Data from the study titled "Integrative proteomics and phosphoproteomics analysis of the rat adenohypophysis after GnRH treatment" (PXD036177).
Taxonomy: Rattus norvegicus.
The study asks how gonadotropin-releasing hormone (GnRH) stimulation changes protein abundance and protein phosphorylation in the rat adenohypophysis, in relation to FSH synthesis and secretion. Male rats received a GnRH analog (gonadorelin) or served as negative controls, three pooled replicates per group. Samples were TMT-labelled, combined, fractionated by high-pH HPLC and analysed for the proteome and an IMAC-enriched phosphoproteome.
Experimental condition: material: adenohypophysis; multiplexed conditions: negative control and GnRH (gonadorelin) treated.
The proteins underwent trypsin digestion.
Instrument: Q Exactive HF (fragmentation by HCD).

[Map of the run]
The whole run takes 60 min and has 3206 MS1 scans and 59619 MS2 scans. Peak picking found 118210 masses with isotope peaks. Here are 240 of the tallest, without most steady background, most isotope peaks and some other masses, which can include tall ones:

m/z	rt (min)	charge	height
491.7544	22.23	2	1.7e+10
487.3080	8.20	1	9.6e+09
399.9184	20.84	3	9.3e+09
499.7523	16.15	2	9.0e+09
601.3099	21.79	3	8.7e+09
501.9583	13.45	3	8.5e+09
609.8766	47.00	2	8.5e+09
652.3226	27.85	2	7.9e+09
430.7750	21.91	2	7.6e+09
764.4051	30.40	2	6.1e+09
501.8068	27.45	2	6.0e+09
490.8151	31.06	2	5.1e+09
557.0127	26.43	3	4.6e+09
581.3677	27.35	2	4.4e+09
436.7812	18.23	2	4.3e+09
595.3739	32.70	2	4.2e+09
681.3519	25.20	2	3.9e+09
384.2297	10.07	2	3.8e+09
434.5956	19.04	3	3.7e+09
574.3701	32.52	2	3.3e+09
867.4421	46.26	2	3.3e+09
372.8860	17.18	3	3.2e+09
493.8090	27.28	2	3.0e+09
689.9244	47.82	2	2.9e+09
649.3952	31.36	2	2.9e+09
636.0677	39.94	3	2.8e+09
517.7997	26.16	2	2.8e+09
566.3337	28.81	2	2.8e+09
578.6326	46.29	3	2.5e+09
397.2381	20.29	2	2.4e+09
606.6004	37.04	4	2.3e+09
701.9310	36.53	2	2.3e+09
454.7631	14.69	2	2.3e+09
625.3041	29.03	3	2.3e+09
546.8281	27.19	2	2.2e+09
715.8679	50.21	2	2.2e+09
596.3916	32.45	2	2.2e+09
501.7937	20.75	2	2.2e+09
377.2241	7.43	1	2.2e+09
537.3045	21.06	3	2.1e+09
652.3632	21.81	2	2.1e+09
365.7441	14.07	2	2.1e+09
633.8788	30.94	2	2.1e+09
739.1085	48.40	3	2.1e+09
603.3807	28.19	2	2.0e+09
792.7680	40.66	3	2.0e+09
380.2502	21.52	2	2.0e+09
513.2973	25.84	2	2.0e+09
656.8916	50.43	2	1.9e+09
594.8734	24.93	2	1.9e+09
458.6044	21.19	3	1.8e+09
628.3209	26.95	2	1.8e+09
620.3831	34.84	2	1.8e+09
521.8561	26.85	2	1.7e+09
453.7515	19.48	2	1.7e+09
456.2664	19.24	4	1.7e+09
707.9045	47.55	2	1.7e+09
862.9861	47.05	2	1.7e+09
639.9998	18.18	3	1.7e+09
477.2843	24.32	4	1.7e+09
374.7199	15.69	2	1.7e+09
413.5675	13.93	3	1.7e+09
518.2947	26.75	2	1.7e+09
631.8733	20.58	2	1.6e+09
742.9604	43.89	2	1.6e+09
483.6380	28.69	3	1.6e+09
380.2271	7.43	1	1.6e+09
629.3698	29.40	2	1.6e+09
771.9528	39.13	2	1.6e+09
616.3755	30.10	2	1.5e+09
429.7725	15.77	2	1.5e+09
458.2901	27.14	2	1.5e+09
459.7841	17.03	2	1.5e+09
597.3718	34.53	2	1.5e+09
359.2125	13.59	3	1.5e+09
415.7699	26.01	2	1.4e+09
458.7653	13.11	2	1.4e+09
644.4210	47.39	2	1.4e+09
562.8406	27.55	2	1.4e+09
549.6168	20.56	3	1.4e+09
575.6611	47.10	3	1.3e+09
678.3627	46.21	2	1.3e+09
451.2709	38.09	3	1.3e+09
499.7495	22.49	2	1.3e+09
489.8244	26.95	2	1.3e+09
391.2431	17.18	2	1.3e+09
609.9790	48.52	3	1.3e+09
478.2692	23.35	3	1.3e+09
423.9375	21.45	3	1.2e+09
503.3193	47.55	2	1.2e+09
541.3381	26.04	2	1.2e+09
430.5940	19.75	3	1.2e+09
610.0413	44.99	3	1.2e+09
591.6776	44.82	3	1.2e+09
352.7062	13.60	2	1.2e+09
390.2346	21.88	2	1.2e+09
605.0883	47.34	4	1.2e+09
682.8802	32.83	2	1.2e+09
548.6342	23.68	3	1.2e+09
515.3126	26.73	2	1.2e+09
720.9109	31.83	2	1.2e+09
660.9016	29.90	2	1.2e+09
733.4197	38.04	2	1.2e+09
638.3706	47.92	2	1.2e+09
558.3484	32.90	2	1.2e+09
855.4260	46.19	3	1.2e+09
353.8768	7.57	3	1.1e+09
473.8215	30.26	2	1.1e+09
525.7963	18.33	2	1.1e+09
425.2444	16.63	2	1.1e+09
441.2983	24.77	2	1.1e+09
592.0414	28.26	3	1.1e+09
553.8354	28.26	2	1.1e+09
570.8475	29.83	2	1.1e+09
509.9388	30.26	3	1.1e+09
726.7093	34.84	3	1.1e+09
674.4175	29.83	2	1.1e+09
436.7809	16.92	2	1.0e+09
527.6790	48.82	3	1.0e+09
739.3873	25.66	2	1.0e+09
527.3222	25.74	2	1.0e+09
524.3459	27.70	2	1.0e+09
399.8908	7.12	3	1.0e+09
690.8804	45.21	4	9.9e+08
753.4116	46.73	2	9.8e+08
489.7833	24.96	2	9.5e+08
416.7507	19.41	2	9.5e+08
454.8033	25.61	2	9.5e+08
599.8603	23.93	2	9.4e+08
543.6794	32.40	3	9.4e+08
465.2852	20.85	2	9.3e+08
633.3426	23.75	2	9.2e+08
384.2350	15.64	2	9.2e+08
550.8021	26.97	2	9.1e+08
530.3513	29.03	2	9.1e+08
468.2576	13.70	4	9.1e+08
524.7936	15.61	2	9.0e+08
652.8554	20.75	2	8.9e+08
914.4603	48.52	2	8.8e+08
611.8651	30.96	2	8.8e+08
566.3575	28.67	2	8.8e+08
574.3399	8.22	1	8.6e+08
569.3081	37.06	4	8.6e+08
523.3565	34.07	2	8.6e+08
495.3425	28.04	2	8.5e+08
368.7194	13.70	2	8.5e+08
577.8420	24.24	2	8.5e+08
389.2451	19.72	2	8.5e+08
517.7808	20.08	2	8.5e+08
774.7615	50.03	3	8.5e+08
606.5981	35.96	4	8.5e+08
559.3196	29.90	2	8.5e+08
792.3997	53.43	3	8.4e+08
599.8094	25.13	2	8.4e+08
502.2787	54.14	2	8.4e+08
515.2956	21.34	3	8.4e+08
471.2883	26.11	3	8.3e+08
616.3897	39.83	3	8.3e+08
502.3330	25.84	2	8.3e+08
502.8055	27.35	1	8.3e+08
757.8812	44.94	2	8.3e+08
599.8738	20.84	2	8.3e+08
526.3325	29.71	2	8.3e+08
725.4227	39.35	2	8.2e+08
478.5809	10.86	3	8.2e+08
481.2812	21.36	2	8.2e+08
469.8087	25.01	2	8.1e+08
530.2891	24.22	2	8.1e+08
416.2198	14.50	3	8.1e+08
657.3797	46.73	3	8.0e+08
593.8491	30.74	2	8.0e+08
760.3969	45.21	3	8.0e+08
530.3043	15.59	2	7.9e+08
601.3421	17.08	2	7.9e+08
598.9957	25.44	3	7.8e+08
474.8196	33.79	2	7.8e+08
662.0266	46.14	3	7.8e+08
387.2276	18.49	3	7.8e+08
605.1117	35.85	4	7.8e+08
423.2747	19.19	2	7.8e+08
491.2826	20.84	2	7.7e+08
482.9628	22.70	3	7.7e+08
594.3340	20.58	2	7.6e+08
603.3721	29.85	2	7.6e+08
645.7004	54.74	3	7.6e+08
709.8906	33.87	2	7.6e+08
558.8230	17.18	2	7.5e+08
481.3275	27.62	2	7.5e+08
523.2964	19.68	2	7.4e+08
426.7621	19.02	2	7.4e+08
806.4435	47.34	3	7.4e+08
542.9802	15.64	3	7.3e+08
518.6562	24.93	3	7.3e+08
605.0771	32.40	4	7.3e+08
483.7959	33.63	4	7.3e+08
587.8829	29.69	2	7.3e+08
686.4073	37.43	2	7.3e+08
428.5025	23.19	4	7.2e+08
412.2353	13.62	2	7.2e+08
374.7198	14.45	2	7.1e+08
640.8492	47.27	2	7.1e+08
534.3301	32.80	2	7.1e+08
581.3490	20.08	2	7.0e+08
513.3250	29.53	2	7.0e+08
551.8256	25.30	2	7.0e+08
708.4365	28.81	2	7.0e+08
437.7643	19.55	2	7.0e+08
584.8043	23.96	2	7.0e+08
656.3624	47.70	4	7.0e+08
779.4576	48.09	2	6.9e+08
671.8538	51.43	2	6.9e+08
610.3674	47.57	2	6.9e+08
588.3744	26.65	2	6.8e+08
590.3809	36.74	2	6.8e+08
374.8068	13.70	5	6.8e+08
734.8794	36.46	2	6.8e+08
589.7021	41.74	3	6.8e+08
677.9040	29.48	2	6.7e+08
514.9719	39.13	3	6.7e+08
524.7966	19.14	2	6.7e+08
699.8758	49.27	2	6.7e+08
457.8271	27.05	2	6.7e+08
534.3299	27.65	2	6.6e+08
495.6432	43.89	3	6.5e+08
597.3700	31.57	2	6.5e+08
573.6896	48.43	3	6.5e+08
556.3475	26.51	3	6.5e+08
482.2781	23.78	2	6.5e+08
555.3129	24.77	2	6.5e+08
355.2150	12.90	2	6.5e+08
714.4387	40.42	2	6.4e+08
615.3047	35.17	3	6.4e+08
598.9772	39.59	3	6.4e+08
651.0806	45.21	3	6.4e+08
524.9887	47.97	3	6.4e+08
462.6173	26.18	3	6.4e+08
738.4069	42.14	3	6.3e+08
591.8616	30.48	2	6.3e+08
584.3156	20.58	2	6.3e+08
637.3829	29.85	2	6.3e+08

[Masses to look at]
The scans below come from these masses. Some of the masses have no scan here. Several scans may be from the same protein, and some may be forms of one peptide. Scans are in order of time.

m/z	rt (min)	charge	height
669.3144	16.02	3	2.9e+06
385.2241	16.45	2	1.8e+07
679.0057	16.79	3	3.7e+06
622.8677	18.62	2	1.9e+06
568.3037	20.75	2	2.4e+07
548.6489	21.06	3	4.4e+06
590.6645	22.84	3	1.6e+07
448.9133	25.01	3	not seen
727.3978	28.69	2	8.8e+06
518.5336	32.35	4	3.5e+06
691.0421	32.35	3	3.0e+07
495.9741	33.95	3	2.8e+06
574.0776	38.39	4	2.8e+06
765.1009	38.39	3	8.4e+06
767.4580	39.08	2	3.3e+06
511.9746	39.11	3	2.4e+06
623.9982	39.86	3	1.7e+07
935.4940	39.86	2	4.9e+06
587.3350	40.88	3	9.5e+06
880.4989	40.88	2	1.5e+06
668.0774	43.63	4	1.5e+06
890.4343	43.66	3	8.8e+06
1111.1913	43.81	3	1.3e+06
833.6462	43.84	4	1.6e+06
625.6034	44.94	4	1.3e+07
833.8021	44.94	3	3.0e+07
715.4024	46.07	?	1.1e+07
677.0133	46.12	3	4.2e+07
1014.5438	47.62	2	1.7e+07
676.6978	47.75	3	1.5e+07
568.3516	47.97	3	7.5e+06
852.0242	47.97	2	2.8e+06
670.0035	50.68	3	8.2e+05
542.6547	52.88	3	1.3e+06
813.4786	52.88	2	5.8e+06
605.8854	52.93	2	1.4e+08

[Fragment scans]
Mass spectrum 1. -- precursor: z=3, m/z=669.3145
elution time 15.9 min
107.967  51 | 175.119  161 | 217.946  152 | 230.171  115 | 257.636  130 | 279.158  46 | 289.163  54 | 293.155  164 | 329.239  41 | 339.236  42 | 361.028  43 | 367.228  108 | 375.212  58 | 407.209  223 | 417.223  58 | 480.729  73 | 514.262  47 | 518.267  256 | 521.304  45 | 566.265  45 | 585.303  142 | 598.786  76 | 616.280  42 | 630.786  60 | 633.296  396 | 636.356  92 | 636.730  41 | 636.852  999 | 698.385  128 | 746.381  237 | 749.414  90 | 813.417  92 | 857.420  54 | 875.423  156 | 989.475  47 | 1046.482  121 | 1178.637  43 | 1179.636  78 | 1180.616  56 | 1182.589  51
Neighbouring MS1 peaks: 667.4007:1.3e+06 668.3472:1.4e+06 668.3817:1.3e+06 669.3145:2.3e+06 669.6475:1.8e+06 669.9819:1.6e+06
Assignment: [+229.1629]-HM[+15.9949]ALDM[+15.9949]GNEIDTQNR [firm]
Source protein: Isoform 2 of Synaptosomal-associated protein 25 (Snap25, P60881-2) (or a close relative)
Ions assigned: 175.119 = y1; 230.171 = intact tag; 257.636 = b2^2+; 289.163 = y2; 293.155 = b3^2+; 339.236 = a1; 367.228 = b1; 407.209 = b5^2+; 417.223 = y3; 480.729 = b6^2+; 514.262 = b2; 518.267 = y4; 521.304 = b3-CH4SO; 566.265 = b8^2+; 585.303 = b3; 616.280 = y5-NH3; 630.786 = b9^2+; 633.296 = y5; 698.385 = b4; 746.381 = y6; 749.414 = b5-CH4SO; 813.417 = b5; 857.420 = y7-H2O; 875.423 = y7; 989.475 = y8; 1046.482 = y9

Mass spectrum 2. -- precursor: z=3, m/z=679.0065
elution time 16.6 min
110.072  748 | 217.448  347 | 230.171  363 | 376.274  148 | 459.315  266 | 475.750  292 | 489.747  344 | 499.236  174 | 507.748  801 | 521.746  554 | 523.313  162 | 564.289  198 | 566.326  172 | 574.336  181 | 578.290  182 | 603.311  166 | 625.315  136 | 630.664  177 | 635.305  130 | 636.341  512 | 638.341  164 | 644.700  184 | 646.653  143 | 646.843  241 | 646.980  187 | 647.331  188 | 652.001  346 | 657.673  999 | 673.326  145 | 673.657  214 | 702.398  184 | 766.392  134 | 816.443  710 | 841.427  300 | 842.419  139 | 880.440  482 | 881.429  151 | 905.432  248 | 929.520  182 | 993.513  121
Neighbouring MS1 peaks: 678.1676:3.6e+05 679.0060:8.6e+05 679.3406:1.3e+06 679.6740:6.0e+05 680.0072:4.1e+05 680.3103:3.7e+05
Assignment: [+229.1629]-VEEGM[+15.9949]NHINQDM[+15.9949]K[+229.1629] [firm]
Source protein: Isoform 2 of Synaptosomal-associated protein 25 (Snap25, P60881-2) (or a close relative)
Ions assigned: 110.072 = imm. H; 230.171 = intact tag; 376.274 = y1; 459.315 = y2-CH4SO; 521.746 = b7^2+; 523.313 = y2; 574.336 = y3-CH4SO; 578.290 = b8^2+; 635.305 = b9^2+; 638.341 = y3; 657.673 = p-CH4SO^3+; 673.326 = p-NH3^3+; 673.657 = p-NH3^3+ M+1; 702.398 = y4-CH4SO; 766.392 = y4; 816.443 = y5-CH4SO; 841.427 = b6-CH4SO; 880.440 = y5; 905.432 = b6; 929.520 = y6-CH4SO; 993.513 = y6

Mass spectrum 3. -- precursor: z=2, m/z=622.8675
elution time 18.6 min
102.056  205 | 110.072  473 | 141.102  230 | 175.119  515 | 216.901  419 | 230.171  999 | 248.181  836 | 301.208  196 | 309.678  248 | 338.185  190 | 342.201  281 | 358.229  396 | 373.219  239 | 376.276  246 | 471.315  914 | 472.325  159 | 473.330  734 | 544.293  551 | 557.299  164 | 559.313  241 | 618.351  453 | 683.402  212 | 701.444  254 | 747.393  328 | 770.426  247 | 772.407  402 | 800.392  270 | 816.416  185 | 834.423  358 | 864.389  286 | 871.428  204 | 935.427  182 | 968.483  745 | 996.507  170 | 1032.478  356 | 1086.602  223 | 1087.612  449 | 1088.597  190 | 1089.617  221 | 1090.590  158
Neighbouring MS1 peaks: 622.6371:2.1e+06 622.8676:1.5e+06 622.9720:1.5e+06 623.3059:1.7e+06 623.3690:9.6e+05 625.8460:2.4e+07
Assignment: [+229.1629]-AQDVEPK[+229.1629] [good]
Source protein: Tensin 1 (Tns1, A0A8I6A656)
Ions assigned: 102.056 = imm. E; 230.171 = intact tag; 301.208 = b1; 376.276 = y1; 473.330 = y2; 544.293 = b3; 701.444 = y4; 772.407 = b5
Another precursor seems to contribute: [+229.1629]-QLM[+15.9949]ESPANEM[+15.9949]TPTR [z=3] - 175.119 = y1; 373.219 = y3; 471.315 = b2; 618.351 = b3; 747.393 = b4; 834.423 = b5; 864.389 = y7; 935.427 = y8; 1032.478 = y9

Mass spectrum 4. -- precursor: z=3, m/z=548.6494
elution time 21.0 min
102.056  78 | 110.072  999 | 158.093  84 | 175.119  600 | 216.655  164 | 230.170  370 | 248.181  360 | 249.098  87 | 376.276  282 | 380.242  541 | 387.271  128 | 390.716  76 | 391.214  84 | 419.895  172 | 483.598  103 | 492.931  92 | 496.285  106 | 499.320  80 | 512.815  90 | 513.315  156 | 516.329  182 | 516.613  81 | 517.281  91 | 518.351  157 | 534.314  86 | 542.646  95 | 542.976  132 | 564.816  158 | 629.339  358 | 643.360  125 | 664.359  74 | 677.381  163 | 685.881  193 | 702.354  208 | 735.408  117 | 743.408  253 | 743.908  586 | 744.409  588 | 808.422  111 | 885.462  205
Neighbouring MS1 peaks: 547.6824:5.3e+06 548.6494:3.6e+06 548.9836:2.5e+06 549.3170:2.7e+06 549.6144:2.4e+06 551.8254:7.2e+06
Assignment: [+229.1629]-K[+229.1629]GDMTHELVR [firm]
Source protein: Tensin 1 (Tns1, A0A8I6A656)
Ions assigned: 102.056 = imm. E; 110.072 = imm. H; 158.093 = y1-NH3; 175.119 = y1; 230.170 = intact tag; 380.242 = b3^2+; 387.271 = y3; 496.285 = b5^2+; 542.646 = p-H2O^3+; 542.976 = p-NH3^3+; 564.816 = b6^2+; 629.339 = b7^2+; 685.881 = b8^2+; 735.408 = b9^2+; 885.462 = y7

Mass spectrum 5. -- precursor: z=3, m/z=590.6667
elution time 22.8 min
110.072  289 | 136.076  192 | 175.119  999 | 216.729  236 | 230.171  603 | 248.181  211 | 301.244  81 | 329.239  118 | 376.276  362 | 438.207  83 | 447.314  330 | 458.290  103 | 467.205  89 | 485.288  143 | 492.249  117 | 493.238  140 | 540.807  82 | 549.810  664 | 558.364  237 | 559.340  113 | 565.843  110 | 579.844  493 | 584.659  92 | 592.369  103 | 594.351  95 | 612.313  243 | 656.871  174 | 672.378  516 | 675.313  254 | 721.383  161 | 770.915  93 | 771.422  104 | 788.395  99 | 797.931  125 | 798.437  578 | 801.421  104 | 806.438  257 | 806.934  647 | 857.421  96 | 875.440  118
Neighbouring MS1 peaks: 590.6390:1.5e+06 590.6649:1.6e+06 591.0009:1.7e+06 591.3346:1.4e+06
Assignment: [+229.1629]-VEVDEK[+229.1629]PGPADR [firm]
Source protein: Rho guanine nucleotide exchange factor 1 (Arhgef1, Q9Z1I6)
Ions assigned: 175.119 = y1; 230.171 = intact tag; 301.244 = a1; 329.239 = b1; 485.288 = y7^2+; 540.807 = y8-H2O^2+; 549.810 = y8^2+; 579.844 = b6^2+; 584.659 = p-H2O^3+; 612.313 = y6; 672.378 = b4; 721.383 = y11^2+; 798.437 = b11^2+; 801.421 = b5

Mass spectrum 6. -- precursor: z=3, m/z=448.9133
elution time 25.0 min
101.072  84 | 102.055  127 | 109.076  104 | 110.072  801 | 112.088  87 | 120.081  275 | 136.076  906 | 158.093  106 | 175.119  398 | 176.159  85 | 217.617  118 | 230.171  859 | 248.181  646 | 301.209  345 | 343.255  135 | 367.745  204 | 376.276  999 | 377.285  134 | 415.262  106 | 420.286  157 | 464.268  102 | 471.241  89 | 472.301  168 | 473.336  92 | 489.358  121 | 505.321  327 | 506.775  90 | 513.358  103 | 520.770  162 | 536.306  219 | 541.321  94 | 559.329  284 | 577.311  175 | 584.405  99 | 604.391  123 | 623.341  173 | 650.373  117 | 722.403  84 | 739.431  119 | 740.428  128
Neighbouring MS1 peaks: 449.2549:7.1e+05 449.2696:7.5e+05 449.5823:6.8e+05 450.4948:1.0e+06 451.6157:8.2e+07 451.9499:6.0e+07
Assignment: [+229.1629]-IESYSC[+57.0215]K[+229.1629] [firm]
Source protein: Repressor of RNA polymerase III transcription MAF1 homolog (Maf1, Q5XIH0)
Ions assigned: 102.055 = imm. E; 136.076 = imm. Y; 230.171 = intact tag; 343.255 = b1; 376.276 = y1; 472.301 = b2; 536.306 = y2; 541.321 = b3-H2O; 559.329 = b3; 623.341 = y3; 722.403 = b4

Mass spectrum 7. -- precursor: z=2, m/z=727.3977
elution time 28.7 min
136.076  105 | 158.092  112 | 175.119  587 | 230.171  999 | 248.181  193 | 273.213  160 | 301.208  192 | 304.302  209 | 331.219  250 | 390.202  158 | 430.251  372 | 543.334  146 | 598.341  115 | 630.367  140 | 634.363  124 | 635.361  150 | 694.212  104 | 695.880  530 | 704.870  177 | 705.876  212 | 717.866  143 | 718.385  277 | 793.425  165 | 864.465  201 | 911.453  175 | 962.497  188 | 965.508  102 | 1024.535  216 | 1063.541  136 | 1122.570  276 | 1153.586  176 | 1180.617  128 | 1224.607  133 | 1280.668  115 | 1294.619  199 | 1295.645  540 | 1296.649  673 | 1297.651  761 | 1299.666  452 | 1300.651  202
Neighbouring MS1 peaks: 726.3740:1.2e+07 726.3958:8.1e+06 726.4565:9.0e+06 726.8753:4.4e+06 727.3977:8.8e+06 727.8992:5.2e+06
Assignment: [+229.1629]-AELSYATQSVR [firm]
Source protein: Myosin phosphatase Rho interacting protein (Mprip, A0A0G2JUR5)
Ions assigned: 136.076 = imm. Y; 158.092 = y1-NH3; 175.119 = y1; 230.171 = intact tag; 273.213 = a1; 301.208 = b1; 430.251 = b2; 543.334 = b3; 630.367 = b4; 718.385 = p-H2O^2+; 793.425 = b5; 864.465 = b6; 911.453 = y8; 965.508 = b7; 1024.535 = y9; 1153.586 = y10; 1180.617 = b9

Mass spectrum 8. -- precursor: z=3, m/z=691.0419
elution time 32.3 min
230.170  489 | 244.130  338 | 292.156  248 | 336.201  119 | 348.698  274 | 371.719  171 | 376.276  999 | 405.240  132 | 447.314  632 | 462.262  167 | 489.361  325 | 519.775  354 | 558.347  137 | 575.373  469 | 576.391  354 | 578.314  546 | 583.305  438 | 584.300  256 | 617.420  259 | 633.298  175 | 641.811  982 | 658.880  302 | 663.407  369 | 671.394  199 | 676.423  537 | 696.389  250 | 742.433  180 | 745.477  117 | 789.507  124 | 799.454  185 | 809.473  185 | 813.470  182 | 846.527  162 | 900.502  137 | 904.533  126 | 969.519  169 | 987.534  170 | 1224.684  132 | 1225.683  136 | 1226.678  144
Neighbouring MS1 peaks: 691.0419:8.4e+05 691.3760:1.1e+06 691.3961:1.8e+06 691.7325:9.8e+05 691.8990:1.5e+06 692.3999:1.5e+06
Assignment: [+229.1629]-ESHLLNDEDLTQAK[+229.1629] [firm]
Source protein: Myosin phosphatase Rho interacting protein (Mprip, A0A0G2JUR5)
Ions assigned: 230.170 = intact tag; 292.156 = b3^2+; 348.698 = b4^2+; 376.276 = y1; 405.240 = b5^2+; 447.314 = y2; 462.262 = b6^2+; 519.775 = b7^2+; 558.347 = y3-NH3; 575.373 = y3; 583.305 = b3; 584.300 = b8^2+; 633.298 = b9-NH3^2+; 641.811 = b9^2+; 676.423 = y4; 696.389 = b4; 789.507 = y5; 809.473 = b5; 904.533 = y6

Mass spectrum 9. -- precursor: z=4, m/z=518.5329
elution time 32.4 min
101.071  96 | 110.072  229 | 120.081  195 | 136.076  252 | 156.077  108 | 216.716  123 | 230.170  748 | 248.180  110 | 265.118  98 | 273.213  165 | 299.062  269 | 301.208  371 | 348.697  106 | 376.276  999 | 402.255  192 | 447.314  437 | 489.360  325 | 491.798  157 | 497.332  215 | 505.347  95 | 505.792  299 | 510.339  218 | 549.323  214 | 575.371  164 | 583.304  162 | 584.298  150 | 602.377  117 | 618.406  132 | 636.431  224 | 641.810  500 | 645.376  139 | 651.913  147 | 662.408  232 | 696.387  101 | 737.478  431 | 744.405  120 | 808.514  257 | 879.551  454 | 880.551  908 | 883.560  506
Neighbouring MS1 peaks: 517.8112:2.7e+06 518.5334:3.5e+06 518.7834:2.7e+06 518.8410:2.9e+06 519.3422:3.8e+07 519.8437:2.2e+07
Same neutral mass as scan 8, in a different charge state and at about the same time. Recurring here: that scan's b3, b4, b4^2+, b8^2+, b9^2+, y1, y2 and y3.
Assignment: [+229.1629]-ESHLLNDEDLTQAK[+229.1629] [firm]
Source protein: Myosin phosphatase Rho interacting protein (Mprip, A0A0G2JUR5)
Ions assigned: 101.071 = imm. Q; 110.072 = imm. H; 230.170 = intact tag; 348.697 = b4^2+; 376.276 = y1; 447.314 = y2; 575.371 = y3; 583.304 = b3; 584.298 = b8^2+; 641.810 = b9^2+; 696.387 = b4

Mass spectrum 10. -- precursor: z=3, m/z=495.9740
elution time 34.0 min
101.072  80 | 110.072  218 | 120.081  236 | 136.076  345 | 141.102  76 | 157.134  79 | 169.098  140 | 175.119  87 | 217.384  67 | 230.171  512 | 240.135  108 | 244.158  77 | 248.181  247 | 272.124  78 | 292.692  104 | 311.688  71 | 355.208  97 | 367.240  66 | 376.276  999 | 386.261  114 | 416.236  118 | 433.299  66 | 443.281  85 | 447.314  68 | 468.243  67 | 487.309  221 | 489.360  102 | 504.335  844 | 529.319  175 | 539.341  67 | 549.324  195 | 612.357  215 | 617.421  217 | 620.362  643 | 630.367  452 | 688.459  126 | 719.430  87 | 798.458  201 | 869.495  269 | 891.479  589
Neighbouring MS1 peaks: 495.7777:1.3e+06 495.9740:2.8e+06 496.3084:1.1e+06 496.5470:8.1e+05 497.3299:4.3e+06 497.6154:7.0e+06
Assignment: [+229.1629]-GEITPAAIQK[+229.1629] [firm]
Source protein: SS18 subunit of BAF chromatin remodeling complex (Ss18, D4ABC5)
Ions assigned: 101.072 = imm. Q; 141.102 = int. PA-CO; 169.098 = int. PA; 230.171 = intact tag; 240.135 = int. PAA; 244.158 = y2-NH3^2+; 376.276 = y1; 416.236 = b2; 487.309 = y2-NH3; 504.335 = y2; 529.319 = b3; 612.357 = b4-H2O; 617.421 = y3; 630.367 = b4; 688.459 = y4; 798.458 = b6; 869.495 = b7

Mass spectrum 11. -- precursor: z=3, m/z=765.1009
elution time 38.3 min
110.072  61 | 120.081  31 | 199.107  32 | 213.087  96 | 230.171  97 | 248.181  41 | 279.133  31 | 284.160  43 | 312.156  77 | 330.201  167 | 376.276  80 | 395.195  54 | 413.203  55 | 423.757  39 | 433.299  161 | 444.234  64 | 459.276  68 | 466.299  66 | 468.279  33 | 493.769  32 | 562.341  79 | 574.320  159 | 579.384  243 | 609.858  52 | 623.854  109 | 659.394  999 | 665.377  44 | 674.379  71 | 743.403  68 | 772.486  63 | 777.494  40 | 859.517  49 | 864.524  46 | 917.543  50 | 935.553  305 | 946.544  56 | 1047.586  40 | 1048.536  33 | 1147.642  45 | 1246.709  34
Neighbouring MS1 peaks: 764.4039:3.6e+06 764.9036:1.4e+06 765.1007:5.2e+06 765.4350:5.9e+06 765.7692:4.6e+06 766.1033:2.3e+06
Assignment: [+229.1629]-HVLPTSAPDVTSSLPEGK[+229.1629] [firm]
Source protein: Myosin phosphatase Rho interacting protein (Mprip, A0A0G2JUR5)
Ions assigned: 110.072 = imm. H; 199.107 = int. PT; 213.087 = int. PD; 230.171 = intact tag; 312.156 = int. PDV; 330.201 = y4^2+; 376.276 = y1; 413.203 = int. PDVT; 423.757 = b6-H2O^2+; 433.299 = y2; 459.276 = b7-H2O^2+; 466.299 = b2; 468.279 = b7^2+; 562.341 = y3; 574.320 = b9^2+; 579.384 = b3; 623.854 = b10^2+; 659.394 = y4; 665.377 = b11-H2O^2+; 674.379 = b11^2+; 772.486 = y5; 859.517 = y6; 864.524 = b6; 917.543 = b7-H2O; 935.553 = b7; 946.544 = y7; 1047.586 = y8; 1147.642 = b9; 1246.709 = b10

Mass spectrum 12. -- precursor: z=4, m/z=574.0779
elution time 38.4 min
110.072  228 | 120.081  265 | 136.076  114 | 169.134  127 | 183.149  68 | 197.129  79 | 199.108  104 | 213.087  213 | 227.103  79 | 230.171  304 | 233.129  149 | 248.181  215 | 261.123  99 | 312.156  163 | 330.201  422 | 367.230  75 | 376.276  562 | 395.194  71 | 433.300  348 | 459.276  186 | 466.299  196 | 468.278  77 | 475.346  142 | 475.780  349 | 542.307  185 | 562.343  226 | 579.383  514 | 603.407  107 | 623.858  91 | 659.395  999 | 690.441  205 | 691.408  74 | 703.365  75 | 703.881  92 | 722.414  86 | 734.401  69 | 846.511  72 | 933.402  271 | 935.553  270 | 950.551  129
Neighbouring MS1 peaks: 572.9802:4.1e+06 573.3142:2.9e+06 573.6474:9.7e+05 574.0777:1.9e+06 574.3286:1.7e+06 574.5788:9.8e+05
Same neutral mass as scan 11, at another charge and at about the same time. The peaks in common include that scan's b7, b7^2+, b10^2+, y1, y2, y3, y4 and y4^2+.
Assignment: [+229.1629]-HVLPTSAPDVTSSLPEGK[+229.1629] [firm]
Source protein: Myosin phosphatase Rho interacting protein (Mprip, A0A0G2JUR5)
Ions assigned: 110.072 = imm. H; 199.108 = int. PT; 213.087 = int. PD; 227.103 = int. PE; 230.171 = intact tag; 312.156 = int. PDV; 330.201 = y4^2+; 367.230 = b1; 376.276 = y1; 433.300 = y2; 459.276 = b7-H2O^2+; 466.299 = b2; 468.278 = b7^2+; 562.343 = y3; 579.383 = b3; 623.858 = b10^2+; 659.395 = y4; 846.511 = b6-H2O; 935.553 = b7

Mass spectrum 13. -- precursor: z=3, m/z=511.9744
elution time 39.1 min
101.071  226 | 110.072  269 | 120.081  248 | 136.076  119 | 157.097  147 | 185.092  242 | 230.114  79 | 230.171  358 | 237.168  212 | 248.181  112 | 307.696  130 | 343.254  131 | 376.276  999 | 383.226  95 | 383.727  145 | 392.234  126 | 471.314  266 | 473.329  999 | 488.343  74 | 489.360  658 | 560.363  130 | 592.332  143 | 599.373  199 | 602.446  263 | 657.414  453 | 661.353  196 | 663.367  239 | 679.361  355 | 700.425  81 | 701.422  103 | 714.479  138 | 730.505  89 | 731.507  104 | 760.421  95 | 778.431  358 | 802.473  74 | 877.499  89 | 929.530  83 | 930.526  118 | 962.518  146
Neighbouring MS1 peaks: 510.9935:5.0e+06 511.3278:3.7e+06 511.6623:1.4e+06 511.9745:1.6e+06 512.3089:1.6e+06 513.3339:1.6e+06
Assignment: [+229.1629]-QYAALADVPK[+229.1629] [firm]
Source protein: Myosin phosphatase Rho interacting protein (Mprip, A0A0G2JUR5)
Ions assigned: 101.071 = imm. Q; 136.076 = imm. Y; 230.171 = intact tag; 237.168 = y2^2+; 376.276 = y1; 473.329 = y2; 592.332 = b3; 663.367 = b4; 962.518 = b7
Another precursor seems to contribute: [+229.1629]-LQQTTQLIK[+229.1629] [z=3] - 471.314 = b2; 489.360 = y2; 599.373 = b3; 602.446 = y3; 700.425 = b4; 730.505 = y4; 929.530 = b6

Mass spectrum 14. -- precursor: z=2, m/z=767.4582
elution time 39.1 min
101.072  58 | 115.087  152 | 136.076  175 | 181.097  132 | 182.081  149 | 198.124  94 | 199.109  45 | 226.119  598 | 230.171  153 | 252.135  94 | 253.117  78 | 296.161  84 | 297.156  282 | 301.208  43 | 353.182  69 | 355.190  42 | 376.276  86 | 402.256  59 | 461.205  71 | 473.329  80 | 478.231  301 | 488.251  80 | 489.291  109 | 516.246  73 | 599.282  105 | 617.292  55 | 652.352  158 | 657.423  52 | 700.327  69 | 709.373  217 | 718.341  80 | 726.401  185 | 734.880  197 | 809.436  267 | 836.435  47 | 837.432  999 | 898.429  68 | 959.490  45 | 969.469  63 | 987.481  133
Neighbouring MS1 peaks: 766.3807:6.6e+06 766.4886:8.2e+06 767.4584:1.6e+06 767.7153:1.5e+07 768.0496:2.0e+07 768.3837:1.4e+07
Assignment: [+229.1629]-QYAALADVPK[+229.1629] [tentative]
Source protein: Myosin phosphatase Rho interacting protein (Mprip, A0A0G2JUR5), if the peptide is right
Ions assigned: 101.072 = imm. Q; 136.076 = imm. Y; 230.171 = intact tag; 376.276 = y1; 473.329 = y2

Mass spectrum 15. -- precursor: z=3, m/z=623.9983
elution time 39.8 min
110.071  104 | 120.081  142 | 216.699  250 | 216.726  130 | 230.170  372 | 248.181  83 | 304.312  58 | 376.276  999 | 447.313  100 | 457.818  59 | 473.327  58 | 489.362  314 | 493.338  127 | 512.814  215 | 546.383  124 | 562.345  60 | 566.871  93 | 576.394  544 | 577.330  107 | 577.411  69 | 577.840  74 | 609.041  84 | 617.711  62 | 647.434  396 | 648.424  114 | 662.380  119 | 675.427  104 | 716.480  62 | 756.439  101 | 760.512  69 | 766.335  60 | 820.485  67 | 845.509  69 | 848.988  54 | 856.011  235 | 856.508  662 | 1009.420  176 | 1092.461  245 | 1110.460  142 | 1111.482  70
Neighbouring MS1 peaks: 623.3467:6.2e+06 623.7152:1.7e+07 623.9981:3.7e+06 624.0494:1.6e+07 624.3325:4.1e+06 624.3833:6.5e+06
Assignment: [+42.0106]-ATDGLHENETLASLK[+229.1629] [firm]
Source protein: Guanine nucleotide-binding protein subunit beta-5 (Gnb5, P62882)
Ions assigned: 110.071 = imm. H; 230.170 = intact tag; 376.276 = y1; 489.362 = y2; 576.394 = y3; 647.434 = y4; 760.512 = y5; 766.335 = b7; 1009.420 = b9; 1092.461 = b10-H2O; 1110.460 = b10

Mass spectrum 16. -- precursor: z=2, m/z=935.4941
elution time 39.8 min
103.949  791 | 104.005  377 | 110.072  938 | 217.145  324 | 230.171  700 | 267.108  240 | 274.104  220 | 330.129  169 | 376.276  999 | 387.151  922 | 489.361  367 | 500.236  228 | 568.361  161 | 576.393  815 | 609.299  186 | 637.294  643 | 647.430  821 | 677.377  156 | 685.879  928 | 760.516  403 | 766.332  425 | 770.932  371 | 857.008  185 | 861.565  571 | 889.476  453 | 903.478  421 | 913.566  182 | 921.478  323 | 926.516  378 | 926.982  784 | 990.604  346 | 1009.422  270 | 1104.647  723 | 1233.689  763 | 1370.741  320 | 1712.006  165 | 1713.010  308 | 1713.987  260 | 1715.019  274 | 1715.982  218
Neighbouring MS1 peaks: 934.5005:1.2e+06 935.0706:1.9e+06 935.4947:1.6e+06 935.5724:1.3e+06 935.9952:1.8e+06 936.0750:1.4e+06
The same neutral mass as scan 15, at another charge and at about the same time. Shared peaks include that scan's b7, b9, y1, y2, y3, y4 and y5.
Assignment: [+42.0106]-ATDGLHENETLASLK[+229.1629] [firm]
Source protein: Guanine nucleotide-binding protein subunit beta-5 (Gnb5, P62882)
Ions assigned: 110.072 = imm. H; 230.171 = intact tag; 267.108 = int. HE; 274.104 = int. TDG; 330.129 = b3; 376.276 = y1; 387.151 = b4; 489.361 = y2; 500.236 = b5; 576.393 = y3; 609.299 = a6; 637.294 = b6; 647.430 = y4; 685.879 = y10^2+; 760.516 = y5; 766.332 = b7; 770.932 = y12^2+; 861.565 = y6; 926.982 = p-NH3^2+; 990.604 = y7; 1009.422 = b9; 1104.647 = y8; 1233.689 = y9; 1370.741 = y10

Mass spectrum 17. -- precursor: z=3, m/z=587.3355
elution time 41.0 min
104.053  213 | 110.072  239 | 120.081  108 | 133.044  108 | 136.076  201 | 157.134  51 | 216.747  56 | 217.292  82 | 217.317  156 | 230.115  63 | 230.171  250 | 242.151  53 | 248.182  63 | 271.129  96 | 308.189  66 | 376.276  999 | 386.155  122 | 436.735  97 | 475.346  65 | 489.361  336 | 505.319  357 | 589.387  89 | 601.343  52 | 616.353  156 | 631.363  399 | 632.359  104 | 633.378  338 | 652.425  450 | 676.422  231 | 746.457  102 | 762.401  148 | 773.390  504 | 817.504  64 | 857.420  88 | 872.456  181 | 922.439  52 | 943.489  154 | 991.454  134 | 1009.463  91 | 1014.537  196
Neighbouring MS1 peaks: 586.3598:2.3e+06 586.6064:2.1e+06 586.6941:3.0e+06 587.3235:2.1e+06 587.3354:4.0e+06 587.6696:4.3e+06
Assignment: [+229.1629]-ELEGDVAALQEK[+229.1629] [firm]
Source protein: Myosin phosphatase Rho interacting protein (Mprip, A0A0G2JUR5)
Ions assigned: 230.171 = intact tag; 242.151 = int. LQ; 308.189 = y3-H2O^2+; 376.276 = y1; 505.319 = y2; 601.343 = b3; 616.353 = y3-NH3; 633.378 = y3; 746.457 = y4; 773.390 = b5; 817.504 = y5; 872.456 = b6; 943.489 = b7; 1014.537 = b8

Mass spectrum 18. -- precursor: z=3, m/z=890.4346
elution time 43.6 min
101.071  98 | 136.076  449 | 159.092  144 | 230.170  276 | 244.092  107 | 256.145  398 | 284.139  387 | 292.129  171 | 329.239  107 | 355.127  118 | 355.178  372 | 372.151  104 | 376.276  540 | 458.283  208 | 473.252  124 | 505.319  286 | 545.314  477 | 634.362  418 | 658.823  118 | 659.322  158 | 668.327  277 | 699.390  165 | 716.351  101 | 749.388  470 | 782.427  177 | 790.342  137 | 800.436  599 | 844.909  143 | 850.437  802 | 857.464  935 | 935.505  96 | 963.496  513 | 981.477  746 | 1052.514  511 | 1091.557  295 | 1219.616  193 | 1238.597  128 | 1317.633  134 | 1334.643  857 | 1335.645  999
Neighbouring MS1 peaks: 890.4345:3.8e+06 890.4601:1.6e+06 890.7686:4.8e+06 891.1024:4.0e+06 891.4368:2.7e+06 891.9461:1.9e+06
Assignment: [+229.1629]-VESPGTYQQDPWAMTDEEK[+229.1629] [firm]
Source protein: AH receptor-interacting protein (Aip, Q5FWY5)
Ions assigned: 101.071 = imm. Q; 136.076 = imm. Y; 159.092 = imm. W; 230.170 = intact tag; 244.092 = int. QD; 256.145 = int. PW-CO; 284.139 = int. PW; 292.129 = int. YQ; 329.239 = b1; 355.178 = int. PWA; 372.151 = int. QQD; 376.276 = y1; 458.283 = b2; 505.319 = y2; 545.314 = b3; 634.362 = y3; 659.322 = y9-H2O^2+; 668.327 = y9^2+; 699.390 = b5; 749.388 = y4; 782.427 = b6-H2O; 800.436 = b6; 850.437 = y5; 935.505 = a7; 963.496 = b7; 981.477 = y6; 1052.514 = y7; 1091.557 = b8; 1219.616 = b9; 1238.597 = y8; 1334.643 = b10; 1335.645 = y9

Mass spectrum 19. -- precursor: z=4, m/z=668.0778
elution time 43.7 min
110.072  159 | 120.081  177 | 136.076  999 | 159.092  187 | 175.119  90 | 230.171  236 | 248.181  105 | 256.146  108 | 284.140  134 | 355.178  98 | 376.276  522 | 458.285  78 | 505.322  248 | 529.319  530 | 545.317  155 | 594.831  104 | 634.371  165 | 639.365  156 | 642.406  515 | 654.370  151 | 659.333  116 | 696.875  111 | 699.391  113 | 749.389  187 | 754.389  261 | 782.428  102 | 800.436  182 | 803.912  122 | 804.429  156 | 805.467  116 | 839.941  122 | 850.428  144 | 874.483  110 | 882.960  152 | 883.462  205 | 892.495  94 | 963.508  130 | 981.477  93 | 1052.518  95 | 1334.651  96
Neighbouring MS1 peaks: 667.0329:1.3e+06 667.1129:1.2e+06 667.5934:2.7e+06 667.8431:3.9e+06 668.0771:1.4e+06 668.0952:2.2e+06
Same neutral mass as scan 18, in a different charge state and at about the same time. Recurring here: that scan's b10, y1, y2, y3, y4, y5, y6 and y7.
Assignment: [+229.1629]-VESPGTYQQDPWAMTDEEK[+229.1629] [firm]
Source protein: AH receptor-interacting protein (Aip, Q5FWY5)
Ions assigned: 136.076 = imm. Y; 159.092 = imm. W; 230.171 = intact tag; 256.146 = int. PW-CO; 284.140 = int. PW; 355.178 = int. PWA; 376.276 = y1; 458.285 = b2; 505.322 = y2; 545.317 = b3; 634.371 = y3; 659.333 = y9-H2O^2+; 699.391 = b5; 749.389 = y4; 782.428 = b6-H2O; 800.436 = b6; 850.428 = y5; 963.508 = b7; 981.477 = y6; 1052.518 = y7; 1334.651 = b10

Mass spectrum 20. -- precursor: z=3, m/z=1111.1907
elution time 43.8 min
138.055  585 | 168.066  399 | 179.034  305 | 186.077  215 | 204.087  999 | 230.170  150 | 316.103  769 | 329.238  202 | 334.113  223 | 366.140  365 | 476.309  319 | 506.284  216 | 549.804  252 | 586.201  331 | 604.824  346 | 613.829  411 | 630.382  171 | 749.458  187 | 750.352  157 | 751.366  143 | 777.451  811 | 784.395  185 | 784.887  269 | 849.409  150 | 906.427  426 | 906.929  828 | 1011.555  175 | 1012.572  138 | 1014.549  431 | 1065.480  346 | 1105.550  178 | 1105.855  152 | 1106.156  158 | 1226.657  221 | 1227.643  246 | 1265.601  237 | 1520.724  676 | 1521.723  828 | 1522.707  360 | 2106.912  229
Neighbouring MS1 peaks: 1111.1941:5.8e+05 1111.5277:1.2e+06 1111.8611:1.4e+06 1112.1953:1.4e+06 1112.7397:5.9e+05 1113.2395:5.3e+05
Assignment: [+229.1629]-VFPGFPHSQPEDEDPSASLGEEGSSGSLSR [good]
Source protein: Myosin phosphatase Rho interacting protein (Mprip, A0A0G2JUR5)
Ions assigned: 230.170 = intact tag; 329.238 = b1; 476.309 = b2; 506.284 = b7^2+; 549.804 = b8^2+; 586.201 = int. PEDED; 604.824 = b9-H2O^2+; 613.829 = b9^2+; 630.382 = b4; 749.458 = a5; 777.451 = b5; 784.395 = b12^2+; 906.427 = b14^2+; 906.929 = b14^2+ M+1; 1011.555 = b7; 1065.480 = y11; 1226.657 = b9; 1265.601 = y13; 1520.724 = y16; 1521.723 = y16 M+1

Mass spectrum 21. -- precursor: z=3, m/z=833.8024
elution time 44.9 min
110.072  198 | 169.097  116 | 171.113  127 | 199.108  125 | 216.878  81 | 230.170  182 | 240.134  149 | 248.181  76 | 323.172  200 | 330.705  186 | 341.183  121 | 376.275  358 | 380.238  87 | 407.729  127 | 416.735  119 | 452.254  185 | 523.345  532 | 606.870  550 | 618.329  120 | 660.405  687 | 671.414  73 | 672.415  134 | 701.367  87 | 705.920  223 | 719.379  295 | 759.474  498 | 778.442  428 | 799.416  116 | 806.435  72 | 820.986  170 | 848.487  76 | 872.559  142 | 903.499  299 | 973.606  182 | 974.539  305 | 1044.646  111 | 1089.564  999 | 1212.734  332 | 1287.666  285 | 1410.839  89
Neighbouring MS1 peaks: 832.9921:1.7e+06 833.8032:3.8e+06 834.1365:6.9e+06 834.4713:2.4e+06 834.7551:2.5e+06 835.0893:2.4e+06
Assignment: [+229.1629]-ATSETLAADPTPAATIVHFK[+229.1629] [firm]
Source protein: Tensin 1 (Tns1, A0A8I6A656)
Ions assigned: 110.072 = imm. H; 169.097 = int. PA; 171.113 = int. PT-CO; 199.108 = int. PT; 230.170 = intact tag; 240.134 = int. PAA; 330.705 = y3^2+; 341.183 = int. TPAA; 376.275 = y1; 380.238 = y4^2+; 523.345 = y2; 606.870 = y9^2+; 618.329 = b4; 660.405 = y3; 701.367 = b5-H2O; 705.920 = y11^2+; 719.379 = b5; 759.474 = y4; 872.559 = y5; 903.499 = b7; 973.606 = y6; 974.539 = b8; 1044.646 = y7; 1089.564 = b9; 1212.734 = y9; 1287.666 = b11; 1410.839 = y11

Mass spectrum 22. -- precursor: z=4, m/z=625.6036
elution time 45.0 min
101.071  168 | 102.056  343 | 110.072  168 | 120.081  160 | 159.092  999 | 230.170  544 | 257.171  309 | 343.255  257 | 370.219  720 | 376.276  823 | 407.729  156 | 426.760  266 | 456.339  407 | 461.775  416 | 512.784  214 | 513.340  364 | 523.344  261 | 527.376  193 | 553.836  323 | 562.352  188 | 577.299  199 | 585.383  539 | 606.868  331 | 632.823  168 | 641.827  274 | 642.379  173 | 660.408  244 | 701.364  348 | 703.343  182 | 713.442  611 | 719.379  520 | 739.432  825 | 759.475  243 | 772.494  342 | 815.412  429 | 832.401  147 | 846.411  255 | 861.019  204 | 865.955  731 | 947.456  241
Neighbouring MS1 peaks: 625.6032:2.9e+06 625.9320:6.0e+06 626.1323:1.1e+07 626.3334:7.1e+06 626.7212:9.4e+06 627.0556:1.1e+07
Same neutral mass as scan 21, in a different charge state and at about the same time. Shared peaks include scan 21's b5, y1, y2, y3, y4 and y9^2+.
Assignment: [+229.1629]-ATSETLAADPTPAATIVHFK[+229.1629] [good]
Source protein: Tensin 1 (Tns1, A0A8I6A656)
Ions assigned: 102.056 = imm. E; 110.072 = imm. H; 120.081 = imm. F; 230.170 = intact tag; 376.276 = y1; 523.344 = y2; 606.868 = y9^2+; 660.408 = y3; 701.364 = b5-H2O; 719.379 = b5; 759.475 = y4
Another precursor seems to contribute: [+229.1629]-LLEQWEK[+229.1629]DDDIEEGDLPEHK[+229.1629] [z=5] - 456.339 = b2; 585.383 = b3; 642.379 = y3; 713.442 = b4; 739.432 = y4

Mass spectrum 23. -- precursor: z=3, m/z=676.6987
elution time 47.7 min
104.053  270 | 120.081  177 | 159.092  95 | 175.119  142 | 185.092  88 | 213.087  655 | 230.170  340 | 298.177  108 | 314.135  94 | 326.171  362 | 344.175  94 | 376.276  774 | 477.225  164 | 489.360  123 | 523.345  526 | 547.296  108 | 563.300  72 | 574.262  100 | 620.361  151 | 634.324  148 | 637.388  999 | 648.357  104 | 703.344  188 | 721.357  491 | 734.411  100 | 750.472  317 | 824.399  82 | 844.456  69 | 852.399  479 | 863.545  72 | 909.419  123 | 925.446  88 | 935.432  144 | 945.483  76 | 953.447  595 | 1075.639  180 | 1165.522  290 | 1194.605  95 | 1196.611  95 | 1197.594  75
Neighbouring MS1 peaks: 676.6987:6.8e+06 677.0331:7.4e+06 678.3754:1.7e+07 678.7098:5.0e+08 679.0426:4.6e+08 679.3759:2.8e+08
Assignment: [+229.1629]-STESSMTPDLLNFK[+229.1629] [firm]
Source protein: Myosin phosphatase Rho interacting protein (Mprip, A0A0G2JUR5)
Ions assigned: 104.053 = imm. M; 120.081 = imm. F; 185.092 = int. PD-CO; 213.087 = int. PD; 230.170 = intact tag; 314.135 = int. TPD; 326.171 = int. PDL; 376.276 = y1; 523.345 = y2; 547.296 = b3; 620.361 = y3-NH3; 634.324 = b4; 637.388 = y3; 703.344 = b5-H2O; 721.357 = b5; 750.472 = y4; 824.399 = a6; 852.399 = b6; 925.446 = a7; 935.432 = b7-H2O; 953.447 = b7; 1075.639 = y7; 1165.522 = b9

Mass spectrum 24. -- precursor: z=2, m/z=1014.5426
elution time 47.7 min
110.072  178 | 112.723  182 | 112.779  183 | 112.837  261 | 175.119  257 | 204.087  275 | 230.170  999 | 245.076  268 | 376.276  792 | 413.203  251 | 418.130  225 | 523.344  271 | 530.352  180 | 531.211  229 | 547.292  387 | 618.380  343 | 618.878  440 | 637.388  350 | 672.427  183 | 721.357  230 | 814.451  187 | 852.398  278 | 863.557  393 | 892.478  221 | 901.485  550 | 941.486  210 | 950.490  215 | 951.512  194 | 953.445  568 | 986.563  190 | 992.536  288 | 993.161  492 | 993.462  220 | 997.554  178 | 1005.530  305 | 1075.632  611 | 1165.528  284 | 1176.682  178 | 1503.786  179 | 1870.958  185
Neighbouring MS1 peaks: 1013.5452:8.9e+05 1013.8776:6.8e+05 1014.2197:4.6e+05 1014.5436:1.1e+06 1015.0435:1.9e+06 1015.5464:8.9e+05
The same neutral mass as scan 23, at another charge and at about the same time. Shared peaks include that scan's b5, b6, b7, b9, y1, y2, y3 and y7.
Assignment: [+229.1629]-STESSMTPDLLNFK[+229.1629] [firm]
Source protein: Myosin phosphatase Rho interacting protein (Mprip, A0A0G2JUR5)
Ions assigned: 230.170 = intact tag; 376.276 = y1; 523.344 = y2; 547.292 = b3; 637.388 = y3; 721.357 = b5; 852.398 = b6; 863.557 = y5; 953.445 = b7; 1005.530 = p-H2O^2+; 1075.632 = y7; 1165.528 = b9; 1176.682 = y8

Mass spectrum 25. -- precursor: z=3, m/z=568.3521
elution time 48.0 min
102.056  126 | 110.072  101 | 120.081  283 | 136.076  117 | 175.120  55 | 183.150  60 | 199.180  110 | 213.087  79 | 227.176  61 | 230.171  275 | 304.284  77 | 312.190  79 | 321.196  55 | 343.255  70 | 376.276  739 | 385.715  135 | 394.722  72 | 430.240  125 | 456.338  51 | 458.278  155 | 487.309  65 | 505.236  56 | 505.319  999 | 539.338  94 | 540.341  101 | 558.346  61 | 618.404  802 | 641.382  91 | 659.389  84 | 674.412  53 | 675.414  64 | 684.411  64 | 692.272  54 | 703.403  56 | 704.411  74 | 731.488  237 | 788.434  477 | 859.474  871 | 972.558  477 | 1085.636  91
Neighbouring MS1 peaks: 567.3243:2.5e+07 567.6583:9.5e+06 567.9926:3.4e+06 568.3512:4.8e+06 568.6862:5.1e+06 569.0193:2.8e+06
Assignment: [+229.1629]-LQSTEALLLEK[+229.1629] [firm]
Source protein: Myosin phosphatase Rho interacting protein (Mprip, A0A0G2JUR5)
Ions assigned: 102.056 = imm. E; 199.180 = int. LL-CO; 227.176 = int. LL; 230.171 = intact tag; 343.255 = b1; 376.276 = y1; 487.309 = y2-H2O; 505.319 = y2; 558.346 = b3; 618.404 = y3; 641.382 = b4-H2O; 659.389 = b4; 731.488 = y4; 788.434 = b5; 859.474 = b6; 972.558 = b7; 1085.636 = b8

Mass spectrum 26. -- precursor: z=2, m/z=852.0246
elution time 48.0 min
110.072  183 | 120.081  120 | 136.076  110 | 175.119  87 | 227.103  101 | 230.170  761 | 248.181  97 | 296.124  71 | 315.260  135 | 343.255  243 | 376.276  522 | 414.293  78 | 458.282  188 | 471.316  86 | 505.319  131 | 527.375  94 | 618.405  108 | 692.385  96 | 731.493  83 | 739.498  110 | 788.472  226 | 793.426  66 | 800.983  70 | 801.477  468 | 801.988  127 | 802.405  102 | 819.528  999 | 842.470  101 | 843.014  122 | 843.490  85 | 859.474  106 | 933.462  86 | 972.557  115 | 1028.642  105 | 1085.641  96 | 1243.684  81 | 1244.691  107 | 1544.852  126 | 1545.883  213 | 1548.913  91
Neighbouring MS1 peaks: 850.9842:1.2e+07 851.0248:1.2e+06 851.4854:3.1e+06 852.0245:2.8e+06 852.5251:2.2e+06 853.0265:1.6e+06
Same neutral mass as scan 25, in a different charge state and at about the same time. Recurring here: scan 25's b1, b6, b7, b8, y1, y2, y3 and y4.
Assignment: [+229.1629]-LQSTEALLLEK[+229.1629] [firm]
Source protein: Myosin phosphatase Rho interacting protein (Mprip, A0A0G2JUR5)
Ions assigned: 230.170 = intact tag; 315.260 = a1; 343.255 = b1; 376.276 = y1; 471.316 = b2; 505.319 = y2; 618.405 = y3; 731.493 = y4; 843.014 = p-H2O^2+; 859.474 = b6; 972.557 = b7; 1085.641 = b8

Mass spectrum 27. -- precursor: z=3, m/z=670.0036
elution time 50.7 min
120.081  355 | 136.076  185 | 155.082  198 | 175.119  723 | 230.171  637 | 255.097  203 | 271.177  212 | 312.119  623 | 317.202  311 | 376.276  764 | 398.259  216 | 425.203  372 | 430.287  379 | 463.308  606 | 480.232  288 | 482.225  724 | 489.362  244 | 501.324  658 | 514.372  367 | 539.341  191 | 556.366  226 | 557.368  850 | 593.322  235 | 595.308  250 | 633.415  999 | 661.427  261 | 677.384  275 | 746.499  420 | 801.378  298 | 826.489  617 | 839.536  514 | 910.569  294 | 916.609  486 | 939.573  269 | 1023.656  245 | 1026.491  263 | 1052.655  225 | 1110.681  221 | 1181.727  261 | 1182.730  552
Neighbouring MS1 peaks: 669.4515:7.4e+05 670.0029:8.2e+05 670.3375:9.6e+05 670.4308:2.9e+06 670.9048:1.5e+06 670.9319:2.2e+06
Assignment: [+229.1629]-C[+47.9847]VIFEIPGAPDDEAVR [tentative]
Source protein: Splicing factor 45 (Rbm17, Q6AY02), if the peptide is right
Ions assigned: 120.081 = imm. F; 175.119 = y1; 230.171 = intact tag; 480.232 = b2; 593.322 = b3; 801.378 = y7; 1026.491 = y10

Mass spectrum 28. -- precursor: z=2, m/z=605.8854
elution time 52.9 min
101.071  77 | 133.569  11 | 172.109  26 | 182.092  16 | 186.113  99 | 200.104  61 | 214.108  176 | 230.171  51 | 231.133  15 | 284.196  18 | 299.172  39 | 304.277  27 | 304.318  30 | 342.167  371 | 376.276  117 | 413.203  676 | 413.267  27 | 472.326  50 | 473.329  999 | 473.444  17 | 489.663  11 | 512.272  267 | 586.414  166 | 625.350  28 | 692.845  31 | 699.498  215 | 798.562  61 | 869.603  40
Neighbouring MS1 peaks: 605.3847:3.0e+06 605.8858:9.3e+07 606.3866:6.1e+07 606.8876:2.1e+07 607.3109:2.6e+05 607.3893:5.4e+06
Assignment: [+42.0106]-EQIVLPIK[+229.1629] [tentative]; alternatively [+42.0106]-EQIVLIPK[+229.1629] [speculative]
The peaks leave doubt about the order of one residue pair.
Source protein: Mitochondrial amidoxime reducing component 2 (rCG_24504, A6MGW6), if the peptide is right
Ions assigned for the first candidate: 101.071 = imm. Q; 230.171 = intact tag; 376.276 = y1; 413.203 = b3; 512.272 = b4; 586.414 = y3; 625.350 = b5; 699.498 = y4; 798.562 = y5

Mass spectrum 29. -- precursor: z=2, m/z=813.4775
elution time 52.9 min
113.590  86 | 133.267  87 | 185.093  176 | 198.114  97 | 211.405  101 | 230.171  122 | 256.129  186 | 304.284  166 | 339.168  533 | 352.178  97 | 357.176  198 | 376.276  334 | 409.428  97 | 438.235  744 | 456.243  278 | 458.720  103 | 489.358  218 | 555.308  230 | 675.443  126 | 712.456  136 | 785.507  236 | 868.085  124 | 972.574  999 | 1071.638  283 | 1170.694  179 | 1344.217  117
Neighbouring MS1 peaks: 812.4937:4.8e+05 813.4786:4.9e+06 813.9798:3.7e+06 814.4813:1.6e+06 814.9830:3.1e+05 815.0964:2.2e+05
Assignment: [+42.0106]-AAATVVVPAEWIK[+229.1629] [firm]
Source protein: THO complex subunit 2 (Thoc2, A0A0G2K8V3)
Ions assigned: 185.093 = b2; 230.171 = intact tag; 256.129 = b3; 339.168 = b4-H2O; 357.176 = b4; 376.276 = y1; 438.235 = b5-H2O; 456.243 = b5; 489.358 = y2; 555.308 = b6; 675.443 = y3; 972.574 = y6; 1071.638 = y7; 1170.694 = y8

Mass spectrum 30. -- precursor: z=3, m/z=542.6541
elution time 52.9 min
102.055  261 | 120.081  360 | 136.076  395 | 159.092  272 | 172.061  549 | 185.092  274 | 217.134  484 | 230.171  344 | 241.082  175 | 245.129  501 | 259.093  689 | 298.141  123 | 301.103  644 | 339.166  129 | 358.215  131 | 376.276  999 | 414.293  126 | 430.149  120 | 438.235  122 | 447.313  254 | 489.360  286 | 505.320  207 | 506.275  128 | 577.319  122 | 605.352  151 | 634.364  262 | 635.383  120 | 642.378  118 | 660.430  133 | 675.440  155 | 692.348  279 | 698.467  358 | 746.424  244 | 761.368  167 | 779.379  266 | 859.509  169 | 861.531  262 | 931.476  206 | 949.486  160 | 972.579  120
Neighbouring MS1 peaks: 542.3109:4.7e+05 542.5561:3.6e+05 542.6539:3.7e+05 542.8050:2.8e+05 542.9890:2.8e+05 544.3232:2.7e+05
The same neutral mass as scan 29, at another charge and at about the same time. The peaks in common include scan 29's b2, y1, y2, y3 and y6.
Assignment: [+42.0106]-AAATVVVPAEWIK[+229.1629] [firm]
Source protein: THO complex subunit 2 (Thoc2, A0A0G2K8V3)
Ions assigned: 102.055 = imm. E; 159.092 = imm. W; 185.092 = b2; 230.171 = intact tag; 298.141 = int. PAE; 339.166 = b4-H2O; 376.276 = y1; 438.235 = b5-H2O; 489.360 = y2; 675.440 = y3; 972.579 = y6

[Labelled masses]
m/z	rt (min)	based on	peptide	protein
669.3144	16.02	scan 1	[+229.1629]-HM[+15.9949]ALDM[+15.9949]GNEIDTQNR	Snap25 (or a close relative)
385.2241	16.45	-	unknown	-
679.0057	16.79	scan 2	[+229.1629]-VEEGM[+15.9949]NHINQDM[+15.9949]K[+229.1629]	Snap25 (or a close relative)
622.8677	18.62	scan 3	[+229.1629]-AQDVEPK[+229.1629]	Tns1
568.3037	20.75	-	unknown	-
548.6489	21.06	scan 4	[+229.1629]-K[+229.1629]GDMTHELVR	Tns1
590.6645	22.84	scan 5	[+229.1629]-VEVDEK[+229.1629]PGPADR	Arhgef1
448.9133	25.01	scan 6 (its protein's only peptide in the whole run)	[+229.1629]-IESYSC[+57.0215]K[+229.1629]	Maf1 (rests on one peptide)
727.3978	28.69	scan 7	[+229.1629]-AELSYATQSVR	Mprip
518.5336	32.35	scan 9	[+229.1629]-ESHLLNDEDLTQAK[+229.1629]	Mprip
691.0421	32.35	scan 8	[+229.1629]-ESHLLNDEDLTQAK[+229.1629]	Mprip
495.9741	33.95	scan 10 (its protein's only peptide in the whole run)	[+229.1629]-GEITPAAIQK[+229.1629]	Ss18 (rests on one peptide)
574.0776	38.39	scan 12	[+229.1629]-HVLPTSAPDVTSSLPEGK[+229.1629]	Mprip
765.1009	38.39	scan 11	[+229.1629]-HVLPTSAPDVTSSLPEGK[+229.1629]	Mprip
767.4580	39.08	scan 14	[+229.1629]-QYAALADVPK[+229.1629] (uncertain)	Mprip, if the peptide is right
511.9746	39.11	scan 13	[+229.1629]-QYAALADVPK[+229.1629]	Mprip
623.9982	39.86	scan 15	[+42.0106]-ATDGLHENETLASLK[+229.1629]	Gnb5
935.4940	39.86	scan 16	[+42.0106]-ATDGLHENETLASLK[+229.1629]	Gnb5
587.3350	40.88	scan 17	[+229.1629]-ELEGDVAALQEK[+229.1629]	Mprip
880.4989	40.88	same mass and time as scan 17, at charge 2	[+229.1629]-ELEGDVAALQEK[+229.1629]	Mprip
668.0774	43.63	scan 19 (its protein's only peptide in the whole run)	[+229.1629]-VESPGTYQQDPWAMTDEEK[+229.1629]	Aip (rests on one peptide)
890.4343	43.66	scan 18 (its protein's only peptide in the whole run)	[+229.1629]-VESPGTYQQDPWAMTDEEK[+229.1629]	Aip (rests on one peptide)
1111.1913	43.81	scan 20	[+229.1629]-VFPGFPHSQPEDEDPSASLGEEGSSGSLSR	Mprip
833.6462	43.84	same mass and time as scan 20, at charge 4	[+229.1629]-VFPGFPHSQPEDEDPSASLGEEGSSGSLSR	Mprip
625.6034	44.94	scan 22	[+229.1629]-ATSETLAADPTPAATIVHFK[+229.1629]	Tns1
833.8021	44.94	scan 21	[+229.1629]-ATSETLAADPTPAATIVHFK[+229.1629]	Tns1
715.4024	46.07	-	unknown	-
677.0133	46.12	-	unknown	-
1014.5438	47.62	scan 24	[+229.1629]-STESSMTPDLLNFK[+229.1629]	Mprip
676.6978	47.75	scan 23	[+229.1629]-STESSMTPDLLNFK[+229.1629]	Mprip
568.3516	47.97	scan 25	[+229.1629]-LQSTEALLLEK[+229.1629]	Mprip
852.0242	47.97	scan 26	[+229.1629]-LQSTEALLLEK[+229.1629]	Mprip
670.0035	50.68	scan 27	[+229.1629]-C[+47.9847]VIFEIPGAPDDEAVR (only a guess)	Rbm17, if the peptide is right
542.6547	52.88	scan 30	[+42.0106]-AAATVVVPAEWIK[+229.1629]	Thoc2
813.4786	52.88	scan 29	[+42.0106]-AAATVVVPAEWIK[+229.1629]	Thoc2
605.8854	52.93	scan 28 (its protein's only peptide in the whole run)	[+42.0106]-EQIVLPIK[+229.1629] (only a guess)	Mitochondrial amidoxime reducing component 2 (A6MGW6), if the peptide is right (rests on one peptide)

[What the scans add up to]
- Scans 1 and 2: 2 peptides of Isoform 2 of Synaptosomal-associated protein 25 (Snap25, P60881-2). These scans cover residues 60-72 and 162-176 of its 206 residues. Each could also come from a close relative.
- Scans 3, 4, 21 and 22: 3 peptides of Tensin 1 (Tns1, A0A8I6A656). These scans cover residues 1220-1226, 1697-1706 and 1802-1821 of its 1916 residues.
- Scans 7, 8, 9, 11, 12, 13, 17, 20, 23, 24, 25 and 26: 8 peptides of Myosin phosphatase Rho interacting protein (Mprip, A0A0G2JUR5). These scans cover residues 30-43, 373-382, 499-512, 603-620, 963-973, 1256-1285, 1671-1681 and 2091-2102 of its 2428 residues. Scan 14 may belong here too.